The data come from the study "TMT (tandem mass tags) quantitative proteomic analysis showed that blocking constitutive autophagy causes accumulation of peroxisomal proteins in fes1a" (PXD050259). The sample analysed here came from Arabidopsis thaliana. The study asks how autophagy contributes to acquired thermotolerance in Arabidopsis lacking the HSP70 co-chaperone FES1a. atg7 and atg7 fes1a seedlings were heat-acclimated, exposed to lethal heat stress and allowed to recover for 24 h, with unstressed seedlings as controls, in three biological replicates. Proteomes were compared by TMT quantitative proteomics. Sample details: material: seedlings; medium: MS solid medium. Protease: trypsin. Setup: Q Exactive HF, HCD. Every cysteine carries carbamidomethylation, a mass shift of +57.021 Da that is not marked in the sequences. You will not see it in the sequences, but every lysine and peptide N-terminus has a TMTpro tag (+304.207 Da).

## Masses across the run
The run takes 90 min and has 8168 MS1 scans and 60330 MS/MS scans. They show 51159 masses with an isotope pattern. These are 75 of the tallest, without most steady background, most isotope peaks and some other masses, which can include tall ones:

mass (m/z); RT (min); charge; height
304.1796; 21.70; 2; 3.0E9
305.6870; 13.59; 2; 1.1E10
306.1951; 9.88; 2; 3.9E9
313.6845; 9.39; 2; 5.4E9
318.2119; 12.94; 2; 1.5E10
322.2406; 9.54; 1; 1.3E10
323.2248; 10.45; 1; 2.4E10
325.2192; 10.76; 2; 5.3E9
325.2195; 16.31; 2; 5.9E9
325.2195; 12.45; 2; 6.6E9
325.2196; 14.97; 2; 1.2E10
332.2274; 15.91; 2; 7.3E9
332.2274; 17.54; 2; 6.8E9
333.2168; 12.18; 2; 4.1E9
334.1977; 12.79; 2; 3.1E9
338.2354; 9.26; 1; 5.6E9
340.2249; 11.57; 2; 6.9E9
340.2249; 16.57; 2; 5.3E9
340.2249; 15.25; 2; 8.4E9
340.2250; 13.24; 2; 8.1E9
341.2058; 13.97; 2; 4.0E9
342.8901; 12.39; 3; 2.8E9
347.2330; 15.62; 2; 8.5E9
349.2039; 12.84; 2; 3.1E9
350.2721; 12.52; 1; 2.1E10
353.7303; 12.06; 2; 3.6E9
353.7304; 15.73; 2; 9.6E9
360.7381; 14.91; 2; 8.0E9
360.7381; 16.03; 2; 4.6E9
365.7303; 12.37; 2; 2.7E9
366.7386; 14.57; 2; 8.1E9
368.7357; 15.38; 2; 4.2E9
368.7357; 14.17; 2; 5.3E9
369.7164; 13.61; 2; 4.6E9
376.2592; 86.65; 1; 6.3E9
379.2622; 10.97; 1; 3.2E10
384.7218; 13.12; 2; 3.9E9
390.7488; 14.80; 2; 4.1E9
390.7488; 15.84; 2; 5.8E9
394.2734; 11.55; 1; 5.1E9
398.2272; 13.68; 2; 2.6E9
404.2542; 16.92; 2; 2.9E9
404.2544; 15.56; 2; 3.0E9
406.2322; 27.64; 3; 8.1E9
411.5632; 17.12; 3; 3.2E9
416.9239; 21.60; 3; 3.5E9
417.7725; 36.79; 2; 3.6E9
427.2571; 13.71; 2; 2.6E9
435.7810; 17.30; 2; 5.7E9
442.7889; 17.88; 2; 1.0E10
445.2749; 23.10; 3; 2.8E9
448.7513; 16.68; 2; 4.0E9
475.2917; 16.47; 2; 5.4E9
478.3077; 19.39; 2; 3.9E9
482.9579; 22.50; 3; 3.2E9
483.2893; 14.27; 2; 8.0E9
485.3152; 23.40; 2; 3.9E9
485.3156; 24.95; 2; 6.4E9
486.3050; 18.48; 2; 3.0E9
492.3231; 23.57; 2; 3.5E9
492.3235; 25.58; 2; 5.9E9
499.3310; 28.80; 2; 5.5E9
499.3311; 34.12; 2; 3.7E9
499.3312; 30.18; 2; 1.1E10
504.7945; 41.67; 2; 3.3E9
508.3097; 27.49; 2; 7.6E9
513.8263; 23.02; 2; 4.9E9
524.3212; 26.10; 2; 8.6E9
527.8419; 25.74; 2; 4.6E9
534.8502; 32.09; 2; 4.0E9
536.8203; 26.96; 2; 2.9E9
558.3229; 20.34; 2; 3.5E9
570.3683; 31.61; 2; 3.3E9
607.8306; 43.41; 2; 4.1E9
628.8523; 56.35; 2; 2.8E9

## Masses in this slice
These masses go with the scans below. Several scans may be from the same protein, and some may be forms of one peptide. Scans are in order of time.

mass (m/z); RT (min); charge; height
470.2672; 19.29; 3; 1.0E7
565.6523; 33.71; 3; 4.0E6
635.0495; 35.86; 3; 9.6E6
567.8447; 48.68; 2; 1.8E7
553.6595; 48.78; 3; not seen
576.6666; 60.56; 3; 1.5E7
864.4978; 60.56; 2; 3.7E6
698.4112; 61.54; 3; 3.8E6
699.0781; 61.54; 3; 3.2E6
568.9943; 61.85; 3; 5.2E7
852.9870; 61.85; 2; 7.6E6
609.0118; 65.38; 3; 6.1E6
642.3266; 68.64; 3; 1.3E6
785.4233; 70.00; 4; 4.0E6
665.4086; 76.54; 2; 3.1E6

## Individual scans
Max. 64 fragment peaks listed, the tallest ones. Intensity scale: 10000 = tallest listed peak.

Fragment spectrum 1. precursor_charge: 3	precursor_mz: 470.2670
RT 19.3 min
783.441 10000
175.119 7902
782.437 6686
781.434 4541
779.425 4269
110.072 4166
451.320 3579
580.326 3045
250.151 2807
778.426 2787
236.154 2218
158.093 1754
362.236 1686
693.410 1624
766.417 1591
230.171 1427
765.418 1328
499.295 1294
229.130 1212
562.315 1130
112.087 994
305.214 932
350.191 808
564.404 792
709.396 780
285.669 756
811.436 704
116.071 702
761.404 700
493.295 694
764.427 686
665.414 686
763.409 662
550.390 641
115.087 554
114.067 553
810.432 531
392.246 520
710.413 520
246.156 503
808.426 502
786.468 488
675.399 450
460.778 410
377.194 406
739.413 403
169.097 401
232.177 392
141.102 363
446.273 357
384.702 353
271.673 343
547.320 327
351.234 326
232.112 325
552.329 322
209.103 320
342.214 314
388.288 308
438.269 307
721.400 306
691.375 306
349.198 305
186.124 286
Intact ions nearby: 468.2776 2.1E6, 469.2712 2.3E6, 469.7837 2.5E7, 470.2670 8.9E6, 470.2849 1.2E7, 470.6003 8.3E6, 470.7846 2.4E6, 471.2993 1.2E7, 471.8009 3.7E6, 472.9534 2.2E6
Fragment assignments: 110.072 imm. H; 250.151 b2²⁺; 285.669 b3²⁺; 305.214 whole tag; 350.191 b4²⁺; 362.236 b1; 451.320 y1; 499.295 b2; 550.390 y2; 710.413 y3
Best candidate: GHAECVK
Chance of being right: 0.99
Source protein: Histone deacetylase 19 (HDA19, O22446) (or a close relative)

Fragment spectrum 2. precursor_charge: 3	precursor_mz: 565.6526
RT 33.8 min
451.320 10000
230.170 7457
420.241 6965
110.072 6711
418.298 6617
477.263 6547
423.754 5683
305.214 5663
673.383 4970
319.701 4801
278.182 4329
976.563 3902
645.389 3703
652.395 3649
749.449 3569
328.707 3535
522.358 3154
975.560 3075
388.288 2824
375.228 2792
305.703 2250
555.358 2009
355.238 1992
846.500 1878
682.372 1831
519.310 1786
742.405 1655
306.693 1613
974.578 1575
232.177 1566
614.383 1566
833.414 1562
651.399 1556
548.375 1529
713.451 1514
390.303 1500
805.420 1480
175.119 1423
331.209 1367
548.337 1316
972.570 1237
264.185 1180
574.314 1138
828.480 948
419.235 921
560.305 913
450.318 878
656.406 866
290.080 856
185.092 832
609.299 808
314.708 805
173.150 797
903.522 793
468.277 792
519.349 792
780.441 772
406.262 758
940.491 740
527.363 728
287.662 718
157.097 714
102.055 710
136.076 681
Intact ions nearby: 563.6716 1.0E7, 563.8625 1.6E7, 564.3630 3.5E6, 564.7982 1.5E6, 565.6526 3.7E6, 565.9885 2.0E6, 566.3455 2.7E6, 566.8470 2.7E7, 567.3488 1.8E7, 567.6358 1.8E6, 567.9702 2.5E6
Fragment assignments: 102.055 imm. E; 110.072 imm. H; 278.182 b2²⁺; 305.214 whole tag; 319.701 b3-H2O²⁺; 328.707 b3²⁺; 390.303 a1; 418.298 b1; 451.320 y1; 522.358 y2; 527.363 a2; 555.358 b2; 651.399 y3; 656.406 b3; 780.441 y4
Best candidate: LHTVCEEAK
Chance of being right: 0.99
Source protein: Lipoyl synthase, mitochondrial (LIP1, Q9ZWT1)

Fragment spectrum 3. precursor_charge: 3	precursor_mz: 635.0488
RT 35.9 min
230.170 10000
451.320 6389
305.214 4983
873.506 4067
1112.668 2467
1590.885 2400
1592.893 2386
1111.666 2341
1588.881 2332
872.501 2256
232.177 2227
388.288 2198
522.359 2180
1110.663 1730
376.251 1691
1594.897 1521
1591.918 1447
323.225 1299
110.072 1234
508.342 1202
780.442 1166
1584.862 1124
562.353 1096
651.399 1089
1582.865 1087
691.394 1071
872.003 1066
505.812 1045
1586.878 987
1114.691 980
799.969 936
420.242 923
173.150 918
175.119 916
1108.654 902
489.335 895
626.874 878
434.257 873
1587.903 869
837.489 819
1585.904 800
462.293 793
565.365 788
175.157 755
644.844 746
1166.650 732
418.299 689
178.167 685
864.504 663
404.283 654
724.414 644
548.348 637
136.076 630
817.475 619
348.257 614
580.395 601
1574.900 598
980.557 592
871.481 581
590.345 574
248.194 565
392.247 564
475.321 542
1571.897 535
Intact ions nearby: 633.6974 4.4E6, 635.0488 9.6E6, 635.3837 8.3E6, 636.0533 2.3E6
Fragment assignments: 305.214 whole tag; 451.320 y1; 462.293 b3²⁺; 505.812 b4²⁺; 522.359 y2; 562.353 b5²⁺; 626.874 b6²⁺; 651.399 y3; 691.394 b7²⁺; 780.442 y4; 980.557 y6
Best candidate: KGESIEEAK
Chance of being right: 0.99
Source protein: Pre-rRNA-processing ESF1-like protein (At3g01160, Q9MAC6)

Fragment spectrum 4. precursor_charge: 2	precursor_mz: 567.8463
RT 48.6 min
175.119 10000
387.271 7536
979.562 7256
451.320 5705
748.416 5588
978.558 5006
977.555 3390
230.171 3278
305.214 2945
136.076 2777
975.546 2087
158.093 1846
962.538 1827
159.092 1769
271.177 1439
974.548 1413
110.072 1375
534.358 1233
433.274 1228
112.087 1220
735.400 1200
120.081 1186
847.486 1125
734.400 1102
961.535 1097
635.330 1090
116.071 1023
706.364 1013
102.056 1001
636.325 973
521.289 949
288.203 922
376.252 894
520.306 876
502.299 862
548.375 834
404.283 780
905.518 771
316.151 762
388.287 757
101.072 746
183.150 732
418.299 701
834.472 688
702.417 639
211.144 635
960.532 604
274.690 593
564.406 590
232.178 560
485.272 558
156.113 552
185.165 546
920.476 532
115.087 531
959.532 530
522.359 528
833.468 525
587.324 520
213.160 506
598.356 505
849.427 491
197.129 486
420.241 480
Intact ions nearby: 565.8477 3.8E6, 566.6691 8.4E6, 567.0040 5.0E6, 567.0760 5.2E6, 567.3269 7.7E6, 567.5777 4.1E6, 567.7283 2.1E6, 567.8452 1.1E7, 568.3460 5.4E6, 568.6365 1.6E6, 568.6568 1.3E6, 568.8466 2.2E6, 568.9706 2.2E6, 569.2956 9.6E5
Fragment assignments: 101.072 imm. Q; 112.087 imm. R-NH3; 158.093 y1-NH3; 175.119 y1; 271.177 y2-NH3; 288.203 y2; 305.214 whole tag; 316.151 internal SLD; 387.271 y3; 433.274 b1; 485.272 y4-NH3; 502.299 y4; 520.306 b2; 598.356 y5-NH3; 702.417 y6; 748.416 b4; 847.486 b5
Best candidate: QSLDVLR
Chance of being right: 0.99
Source protein: Lipoyl synthase, mitochondrial (LIP1, Q9ZWT1)

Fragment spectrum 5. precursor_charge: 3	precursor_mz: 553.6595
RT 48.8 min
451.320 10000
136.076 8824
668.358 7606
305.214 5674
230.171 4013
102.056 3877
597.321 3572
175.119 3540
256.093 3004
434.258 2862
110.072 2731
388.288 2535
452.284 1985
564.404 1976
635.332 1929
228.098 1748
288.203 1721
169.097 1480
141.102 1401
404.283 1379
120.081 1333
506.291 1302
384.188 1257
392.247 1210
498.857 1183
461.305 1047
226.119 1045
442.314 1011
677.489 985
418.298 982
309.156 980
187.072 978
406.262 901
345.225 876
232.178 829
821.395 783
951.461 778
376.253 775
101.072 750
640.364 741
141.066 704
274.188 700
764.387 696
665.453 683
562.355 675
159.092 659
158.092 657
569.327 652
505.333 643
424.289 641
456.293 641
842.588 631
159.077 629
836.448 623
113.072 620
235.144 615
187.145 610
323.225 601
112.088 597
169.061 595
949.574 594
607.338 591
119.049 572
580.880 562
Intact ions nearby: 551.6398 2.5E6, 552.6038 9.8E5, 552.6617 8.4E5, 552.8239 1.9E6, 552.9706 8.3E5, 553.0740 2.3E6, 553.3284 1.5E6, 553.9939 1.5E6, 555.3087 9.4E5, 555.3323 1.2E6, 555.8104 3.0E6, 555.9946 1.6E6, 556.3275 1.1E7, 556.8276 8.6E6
Fragment assignments: 102.056 imm. E; 136.076 imm. Y; 226.119 internal PAG; 305.214 whole tag; 406.262 a1; 434.258 b1; 451.320 y1; 569.327 a2; 597.321 b2; 640.364 a3; 665.453 y3; 668.358 b3; 836.448 b5
Best candidate: EYAPAGTLTK
Chance of being right: 0.90
Source protein: Lipoyl synthase, mitochondrial (LIP1, Q9ZWT1)

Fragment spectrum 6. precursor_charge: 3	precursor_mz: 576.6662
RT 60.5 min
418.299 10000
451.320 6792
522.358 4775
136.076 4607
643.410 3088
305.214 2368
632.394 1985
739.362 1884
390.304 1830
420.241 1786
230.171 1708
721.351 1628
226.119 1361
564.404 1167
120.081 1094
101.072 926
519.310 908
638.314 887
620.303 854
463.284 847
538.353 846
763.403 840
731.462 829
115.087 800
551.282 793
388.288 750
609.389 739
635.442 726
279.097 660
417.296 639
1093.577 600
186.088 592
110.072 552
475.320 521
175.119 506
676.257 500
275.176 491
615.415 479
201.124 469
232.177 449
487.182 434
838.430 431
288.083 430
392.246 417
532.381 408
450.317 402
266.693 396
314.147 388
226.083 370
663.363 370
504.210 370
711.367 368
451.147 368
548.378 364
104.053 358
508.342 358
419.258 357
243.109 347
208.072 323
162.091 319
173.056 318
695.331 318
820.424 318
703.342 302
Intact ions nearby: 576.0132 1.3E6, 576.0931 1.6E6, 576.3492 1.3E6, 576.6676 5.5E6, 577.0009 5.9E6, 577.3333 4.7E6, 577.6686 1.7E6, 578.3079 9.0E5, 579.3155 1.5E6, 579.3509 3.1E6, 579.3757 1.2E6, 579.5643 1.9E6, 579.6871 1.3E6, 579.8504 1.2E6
Fragment assignments: 101.072 imm. Q; 136.076 imm. Y; 173.056 internal DG; 226.119 internal PQ; 279.097 internal YD; 288.083 internal DGD; 305.214 whole tag; 390.304 a1; 418.299 b1; 451.147 internal YDGD; 451.320 y1; 504.210 internal PQYD; 522.358 y2; 615.415 a3; 635.442 y3; 643.410 b3; 676.257 internal PQYDGD
Best candidate: LPQYDGDLAK
Chance of being right: 0.98
Source protein: Bifunctional aspartokinase/homoserine dehydrogenase 2, chloroplastic (AKHSDH2, O81852)

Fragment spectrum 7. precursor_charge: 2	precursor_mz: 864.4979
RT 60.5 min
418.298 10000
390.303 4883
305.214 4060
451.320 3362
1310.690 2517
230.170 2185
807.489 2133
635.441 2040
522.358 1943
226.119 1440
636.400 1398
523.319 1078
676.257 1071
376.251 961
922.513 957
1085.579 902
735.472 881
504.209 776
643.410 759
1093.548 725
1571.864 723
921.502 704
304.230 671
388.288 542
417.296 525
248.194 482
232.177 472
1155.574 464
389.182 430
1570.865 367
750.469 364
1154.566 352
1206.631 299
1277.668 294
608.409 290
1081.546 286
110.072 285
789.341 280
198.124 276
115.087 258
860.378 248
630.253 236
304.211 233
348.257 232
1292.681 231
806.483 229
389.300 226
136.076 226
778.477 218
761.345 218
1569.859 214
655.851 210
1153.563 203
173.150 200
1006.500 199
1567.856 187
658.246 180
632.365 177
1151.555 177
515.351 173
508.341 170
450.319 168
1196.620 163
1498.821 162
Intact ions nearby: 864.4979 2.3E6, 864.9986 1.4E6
The same neutral mass as scan 6, in a different charge state and at about the same time. The peaks in common include scan 6's b1, b3, y1, y2 and y3.
Fragment assignments: 136.076 imm. Y; 198.124 internal PQ-CO; 226.119 internal PQ; 305.214 whole tag; 389.182 internal PQY; 390.303 a1; 418.298 b1; 451.320 y1; 504.209 internal PQYD; 515.351 b2; 522.358 y2; 635.441 y3; 643.410 b3; 655.851 y9²⁺; 676.257 internal PQYDGD; 750.469 y4; 807.489 y5; 921.502 b5; 922.513 y6; 1085.579 y7; 1093.548 b7; 1196.620 y8-NH3; 1206.631 b8; 1277.668 b9; 1292.681 y9-H2O; 1310.690 y9
Best candidate: LPQYDGDLAK
Chance of being right: 0.99
Source protein: Bifunctional aspartokinase/homoserine dehydrogenase 2, chloroplastic (AKHSDH2, O81852)

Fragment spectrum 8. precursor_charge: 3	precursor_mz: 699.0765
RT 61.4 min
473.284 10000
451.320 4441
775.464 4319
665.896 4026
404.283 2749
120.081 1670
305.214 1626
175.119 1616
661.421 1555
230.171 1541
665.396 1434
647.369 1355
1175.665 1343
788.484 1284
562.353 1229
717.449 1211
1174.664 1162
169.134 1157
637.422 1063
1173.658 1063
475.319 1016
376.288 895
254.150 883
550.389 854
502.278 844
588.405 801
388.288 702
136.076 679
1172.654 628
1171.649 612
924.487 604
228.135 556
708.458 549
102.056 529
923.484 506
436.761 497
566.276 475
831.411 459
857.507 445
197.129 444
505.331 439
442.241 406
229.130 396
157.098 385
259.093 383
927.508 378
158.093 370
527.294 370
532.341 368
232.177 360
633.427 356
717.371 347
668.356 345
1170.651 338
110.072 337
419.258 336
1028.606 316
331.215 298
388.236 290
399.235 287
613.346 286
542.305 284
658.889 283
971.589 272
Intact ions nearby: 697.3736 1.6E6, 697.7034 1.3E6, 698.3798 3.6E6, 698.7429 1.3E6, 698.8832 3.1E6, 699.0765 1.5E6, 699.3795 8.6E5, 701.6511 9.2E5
Fragment assignments: 102.056 imm. E; 254.150 internal PVG; 305.214 whole tag; 376.288 a1; 404.283 b1; 419.258 y5²⁺; 451.320 y1; 505.331 b2; 550.389 y2; 562.353 b3; 633.427 a4; 637.422 y3; 661.421 b4; 708.458 y4; 775.464 b5; 971.589 b7; 1028.606 b8
Best candidate: VTGVNPVGVEEASVK selected as M+2
Chance of being right: 0.99
Source protein: Histone deacetylase 19 (HDA19, O22446)

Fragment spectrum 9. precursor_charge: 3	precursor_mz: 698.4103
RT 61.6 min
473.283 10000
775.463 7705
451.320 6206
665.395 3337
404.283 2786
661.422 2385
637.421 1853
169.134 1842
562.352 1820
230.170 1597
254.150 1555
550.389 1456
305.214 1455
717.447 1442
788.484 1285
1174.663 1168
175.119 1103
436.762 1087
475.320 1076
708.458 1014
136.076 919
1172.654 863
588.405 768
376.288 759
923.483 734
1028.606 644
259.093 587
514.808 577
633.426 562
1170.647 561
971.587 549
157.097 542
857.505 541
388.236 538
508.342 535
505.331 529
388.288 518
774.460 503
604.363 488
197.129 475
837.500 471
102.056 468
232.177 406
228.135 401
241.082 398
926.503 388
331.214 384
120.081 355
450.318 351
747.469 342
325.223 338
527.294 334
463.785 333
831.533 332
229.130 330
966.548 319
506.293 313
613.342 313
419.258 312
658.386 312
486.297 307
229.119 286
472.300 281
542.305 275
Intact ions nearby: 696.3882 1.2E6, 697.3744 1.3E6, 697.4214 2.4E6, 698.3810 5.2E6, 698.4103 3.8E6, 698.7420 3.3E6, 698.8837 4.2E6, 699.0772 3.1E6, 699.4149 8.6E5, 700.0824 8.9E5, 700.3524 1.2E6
Fragment assignments: 102.056 imm. E; 254.150 internal PVG; 305.214 whole tag; 376.288 a1; 404.283 b1; 419.258 y5²⁺; 451.320 y1; 505.331 b2; 550.389 y2; 562.352 b3; 633.426 a4; 637.421 y3; 661.422 b4; 708.458 y4; 747.469 a5; 775.463 b5; 837.500 y5; 966.548 y6; 971.587 b7; 1028.606 b8
Best candidate: VTGVNPVGVEEASVK
Chance of being right: 0.99
Source protein: Histone deacetylase 19 (HDA19, O22446)

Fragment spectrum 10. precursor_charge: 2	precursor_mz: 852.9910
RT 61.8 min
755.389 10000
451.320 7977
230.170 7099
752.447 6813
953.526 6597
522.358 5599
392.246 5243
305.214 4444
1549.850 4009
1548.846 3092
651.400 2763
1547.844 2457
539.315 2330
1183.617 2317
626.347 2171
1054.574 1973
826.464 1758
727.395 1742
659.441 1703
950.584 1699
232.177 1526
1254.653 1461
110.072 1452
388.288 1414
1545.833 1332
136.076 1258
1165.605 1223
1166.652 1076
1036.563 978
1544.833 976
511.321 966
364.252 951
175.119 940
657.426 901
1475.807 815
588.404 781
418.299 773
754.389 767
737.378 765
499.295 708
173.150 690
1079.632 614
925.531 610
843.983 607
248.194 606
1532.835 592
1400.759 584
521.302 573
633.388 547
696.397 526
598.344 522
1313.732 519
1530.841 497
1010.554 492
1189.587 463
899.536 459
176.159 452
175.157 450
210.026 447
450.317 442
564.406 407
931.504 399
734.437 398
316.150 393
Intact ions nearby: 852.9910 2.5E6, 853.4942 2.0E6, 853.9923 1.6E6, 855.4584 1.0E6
Fragment assignments: 305.214 whole tag; 316.150 internal SEV; 364.252 a1; 392.246 b1; 451.320 y1; 511.321 a2; 521.302 b2-H2O; 522.358 y2; 539.315 b2; 626.347 b3; 633.388 y3-H2O; 651.400 y3; 727.395 a4; 734.437 y4-H2O; 737.378 b4-H2O; 752.447 y4; 755.389 b4; 843.983 precursor-H2O²⁺; 925.531 a6; 950.584 y6; 953.526 b6; 1036.563 b7-H2O; 1054.574 b7; 1079.632 y7; 1165.605 b8-H2O; 1166.652 y8; 1183.617 b8; 1254.653 b9; 1313.732 y9
Best candidate: SFSEVVTEAK
Chance of being right: 0.99
Source protein: Bifunctional aspartokinase/homoserine dehydrogenase 2, chloroplastic (AKHSDH2, O81852)

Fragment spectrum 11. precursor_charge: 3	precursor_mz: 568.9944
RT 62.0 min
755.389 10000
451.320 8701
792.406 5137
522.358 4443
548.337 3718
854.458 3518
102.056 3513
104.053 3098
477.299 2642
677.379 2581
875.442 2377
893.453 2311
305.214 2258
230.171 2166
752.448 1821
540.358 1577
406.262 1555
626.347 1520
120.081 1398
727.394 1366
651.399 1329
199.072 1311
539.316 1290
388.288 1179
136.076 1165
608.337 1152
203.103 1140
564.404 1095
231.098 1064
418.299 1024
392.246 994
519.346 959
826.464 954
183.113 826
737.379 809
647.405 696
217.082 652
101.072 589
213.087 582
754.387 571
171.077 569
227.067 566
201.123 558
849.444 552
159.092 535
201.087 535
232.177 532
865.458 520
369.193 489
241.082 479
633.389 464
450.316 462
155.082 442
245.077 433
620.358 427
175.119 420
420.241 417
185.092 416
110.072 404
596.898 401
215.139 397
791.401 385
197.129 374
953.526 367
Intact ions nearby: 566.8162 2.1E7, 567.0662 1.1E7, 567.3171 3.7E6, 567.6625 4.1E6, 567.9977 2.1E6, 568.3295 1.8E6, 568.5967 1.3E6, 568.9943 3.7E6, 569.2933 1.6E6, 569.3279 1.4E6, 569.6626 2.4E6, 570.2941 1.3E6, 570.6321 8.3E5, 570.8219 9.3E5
Same neutral mass as scan 10, at another charge and at about the same time. Shared peaks include that scan's b2, b3, b4, b6, y1, y2, y3 and y4.
Fragment assignments: 102.056 imm. E; 120.081 imm. F; 305.214 whole tag; 392.246 b1; 451.320 y1; 522.358 y2; 539.316 b2; 608.337 b3-H2O; 626.347 b3; 633.389 y3-H2O; 651.399 y3; 727.394 a4; 737.379 b4-H2O; 752.448 y4; 755.389 b4; 826.464 a5; 854.458 b5; 953.526 b6
Best candidate: SFSEVVTEAK
Chance of being right: 0.99
Source protein: Bifunctional aspartokinase/homoserine dehydrogenase 2, chloroplastic (AKHSDH2, O81852)

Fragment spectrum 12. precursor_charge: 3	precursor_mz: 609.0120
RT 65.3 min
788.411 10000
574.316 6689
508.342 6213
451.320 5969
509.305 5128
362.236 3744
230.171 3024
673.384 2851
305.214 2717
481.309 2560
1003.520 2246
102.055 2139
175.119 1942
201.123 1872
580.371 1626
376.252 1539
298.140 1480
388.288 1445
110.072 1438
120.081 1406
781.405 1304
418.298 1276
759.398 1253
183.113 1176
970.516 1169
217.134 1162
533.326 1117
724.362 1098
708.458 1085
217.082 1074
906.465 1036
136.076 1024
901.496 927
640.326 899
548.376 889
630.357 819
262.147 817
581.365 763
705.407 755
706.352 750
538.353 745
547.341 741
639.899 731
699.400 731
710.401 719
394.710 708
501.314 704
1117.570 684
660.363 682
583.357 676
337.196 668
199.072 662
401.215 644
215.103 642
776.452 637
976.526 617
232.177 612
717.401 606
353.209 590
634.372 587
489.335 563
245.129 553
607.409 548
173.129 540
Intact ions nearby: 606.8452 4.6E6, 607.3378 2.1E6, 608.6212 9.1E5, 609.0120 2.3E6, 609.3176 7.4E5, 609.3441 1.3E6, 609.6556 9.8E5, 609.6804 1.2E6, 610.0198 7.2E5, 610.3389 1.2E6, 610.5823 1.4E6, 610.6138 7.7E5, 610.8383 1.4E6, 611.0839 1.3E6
Fragment assignments: 102.055 imm. E; 305.214 whole tag; 362.236 b1; 451.320 y1; 508.342 y2; 574.316 b3; 673.384 b4; 708.458 y4; 788.411 b5; 901.496 b6; 970.516 b7-H2O; 1117.570 b8
Best candidate: GPDVDLSEVTGK
Chance of being right: 0.98
Source protein: Signal recognition particle 9 kDa protein (SRP9, Q9SMU7)
Looks chimeric with: AM[+15.9949]GGSVPFEEALAAR, 3+, precursor 609.32. Ions: 175.119 y1; 501.314 y5; 630.357 y6; 724.362 b5; 759.398 y7; 906.465 y8; 1003.520 y9

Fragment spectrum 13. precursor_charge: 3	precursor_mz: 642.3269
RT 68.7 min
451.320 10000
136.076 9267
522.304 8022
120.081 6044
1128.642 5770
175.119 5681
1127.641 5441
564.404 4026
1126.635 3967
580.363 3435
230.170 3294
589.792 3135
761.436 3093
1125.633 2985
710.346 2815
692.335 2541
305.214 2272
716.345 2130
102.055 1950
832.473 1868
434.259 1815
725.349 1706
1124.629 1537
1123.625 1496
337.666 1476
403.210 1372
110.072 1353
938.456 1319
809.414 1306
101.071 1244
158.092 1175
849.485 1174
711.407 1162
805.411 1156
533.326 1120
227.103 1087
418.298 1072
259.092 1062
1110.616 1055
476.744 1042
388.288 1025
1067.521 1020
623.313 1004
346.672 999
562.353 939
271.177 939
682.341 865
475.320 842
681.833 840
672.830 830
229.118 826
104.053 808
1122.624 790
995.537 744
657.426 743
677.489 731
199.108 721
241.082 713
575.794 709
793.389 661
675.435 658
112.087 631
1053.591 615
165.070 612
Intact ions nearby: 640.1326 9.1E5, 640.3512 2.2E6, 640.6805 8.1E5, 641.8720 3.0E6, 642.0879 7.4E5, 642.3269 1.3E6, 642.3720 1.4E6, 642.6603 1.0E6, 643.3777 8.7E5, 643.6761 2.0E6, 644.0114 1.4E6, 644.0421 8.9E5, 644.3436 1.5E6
Fragment assignments: 102.055 imm. E; 104.053 imm. M; 120.081 imm. F; 305.214 whole tag; 451.320 y1; 562.353 y2-H2O; 580.363 y2; 623.313 b3; 692.335 b4-H2O; 710.346 b4; 711.407 y3; 809.414 b5; 938.456 b6
Best candidate: GCTSVEEFMEK
Chance of being right: 0.99
Source protein: Bifunctional aspartokinase/homoserine dehydrogenase 2, chloroplastic (AKHSDH2, O81852)
Looks chimeric with: EVLDAYLR, 2+, precursor 641.87. Ions: 175.119 y1; 522.304 y4; 533.326 b2; 761.436 b4; 832.473 b5; 849.485 y7; 995.537 b6

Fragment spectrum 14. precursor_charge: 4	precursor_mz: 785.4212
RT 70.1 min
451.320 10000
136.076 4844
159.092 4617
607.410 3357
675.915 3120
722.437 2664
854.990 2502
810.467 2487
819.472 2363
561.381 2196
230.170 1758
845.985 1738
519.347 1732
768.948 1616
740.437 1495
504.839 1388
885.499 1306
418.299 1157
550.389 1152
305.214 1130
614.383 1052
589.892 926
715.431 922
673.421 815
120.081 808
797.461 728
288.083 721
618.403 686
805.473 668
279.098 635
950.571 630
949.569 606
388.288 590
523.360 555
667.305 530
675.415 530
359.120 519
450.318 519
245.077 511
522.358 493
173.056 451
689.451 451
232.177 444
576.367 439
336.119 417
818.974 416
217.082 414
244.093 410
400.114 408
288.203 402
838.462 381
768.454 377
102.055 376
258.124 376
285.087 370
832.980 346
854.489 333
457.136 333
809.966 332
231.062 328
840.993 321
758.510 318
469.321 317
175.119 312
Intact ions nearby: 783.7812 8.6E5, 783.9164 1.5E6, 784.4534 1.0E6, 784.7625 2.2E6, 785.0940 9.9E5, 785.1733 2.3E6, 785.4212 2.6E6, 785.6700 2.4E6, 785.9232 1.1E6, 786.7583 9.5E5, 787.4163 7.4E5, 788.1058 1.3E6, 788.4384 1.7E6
Fragment assignments: none
Best candidate: not identified

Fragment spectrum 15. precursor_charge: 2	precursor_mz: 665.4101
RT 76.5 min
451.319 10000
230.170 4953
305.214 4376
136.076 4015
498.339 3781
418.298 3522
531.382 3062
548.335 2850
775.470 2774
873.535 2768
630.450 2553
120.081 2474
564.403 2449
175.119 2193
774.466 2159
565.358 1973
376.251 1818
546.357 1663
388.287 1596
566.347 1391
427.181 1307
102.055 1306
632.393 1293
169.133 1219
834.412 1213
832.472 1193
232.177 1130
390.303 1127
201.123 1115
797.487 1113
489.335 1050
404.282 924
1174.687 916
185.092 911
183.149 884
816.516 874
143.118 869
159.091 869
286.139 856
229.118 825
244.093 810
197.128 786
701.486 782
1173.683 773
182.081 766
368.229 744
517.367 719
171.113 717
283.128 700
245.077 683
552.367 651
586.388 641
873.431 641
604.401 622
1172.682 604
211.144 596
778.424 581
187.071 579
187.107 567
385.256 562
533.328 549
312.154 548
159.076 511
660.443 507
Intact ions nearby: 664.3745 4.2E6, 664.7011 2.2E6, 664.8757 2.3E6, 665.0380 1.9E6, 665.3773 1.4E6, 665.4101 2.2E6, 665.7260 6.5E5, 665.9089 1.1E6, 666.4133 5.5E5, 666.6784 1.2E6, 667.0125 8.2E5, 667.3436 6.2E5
Fragment assignments: 175.119 y1; 305.214 whole tag; 368.229 y3-NH3; 385.256 y3; 390.303 a1; 418.298 b1; 498.339 y4; 533.328 b2; 797.487 y7; 832.472 b5
Best candidate: LDLADLPIR
Chance of being right: 0.60
Source protein: Bifunctional aspartokinase/homoserine dehydrogenase 2, chloroplastic (AKHSDH2, O81852), if the peptide is right

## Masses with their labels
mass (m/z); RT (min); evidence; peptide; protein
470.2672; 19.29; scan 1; GHAECVK; HDA19 (or a close relative)
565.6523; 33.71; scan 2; LHTVCEEAK; LIP1
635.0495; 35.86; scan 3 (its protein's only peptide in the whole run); KGESIEEAK; Pre-rRNA-processing ESF1-like protein (Q9MAC6) (rests on one peptide)
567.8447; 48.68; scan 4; QSLDVLR; LIP1
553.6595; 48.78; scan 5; EYAPAGTLTK; LIP1
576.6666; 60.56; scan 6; LPQYDGDLAK; AKHSDH2
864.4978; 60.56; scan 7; LPQYDGDLAK; AKHSDH2
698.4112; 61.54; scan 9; VTGVNPVGVEEASVK; HDA19
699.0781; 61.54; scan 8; VTGVNPVGVEEASVK selected as M+2; HDA19
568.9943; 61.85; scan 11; SFSEVVTEAK; AKHSDH2
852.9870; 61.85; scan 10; SFSEVVTEAK; AKHSDH2
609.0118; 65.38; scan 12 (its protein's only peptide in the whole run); GPDVDLSEVTGK; SRP9 (rests on one peptide)
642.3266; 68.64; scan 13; GCTSVEEFMEK; AKHSDH2
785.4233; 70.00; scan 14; no label; -
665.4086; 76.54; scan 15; LDLADLPIR (uncertain); AKHSDH2, if the peptide is right

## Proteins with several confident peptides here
- Scans 1, 8 and 9: 2 peptides of Histone deacetylase 19 (HDA19, O22446). These scans cover residues 288-294 and 468-482 of its 501 residues. 1 of the peptides could also come from a close relative.
- Scans 2, 4 and 5: 3 peptides of Lipoyl synthase, mitochondrial (LIP1, Q9ZWT1). These scans cover residues 99-107, 254-260 and 264-273 of its 374 residues.
- Scans 6, 7, 10, 11 and 13: 3 peptides of Bifunctional aspartokinase/homoserine dehydrogenase 2, chloroplastic (AKHSDH2, O81852). These scans cover residues 746-755 and 805-825 of its 916 residues. Scan 15 may belong here too.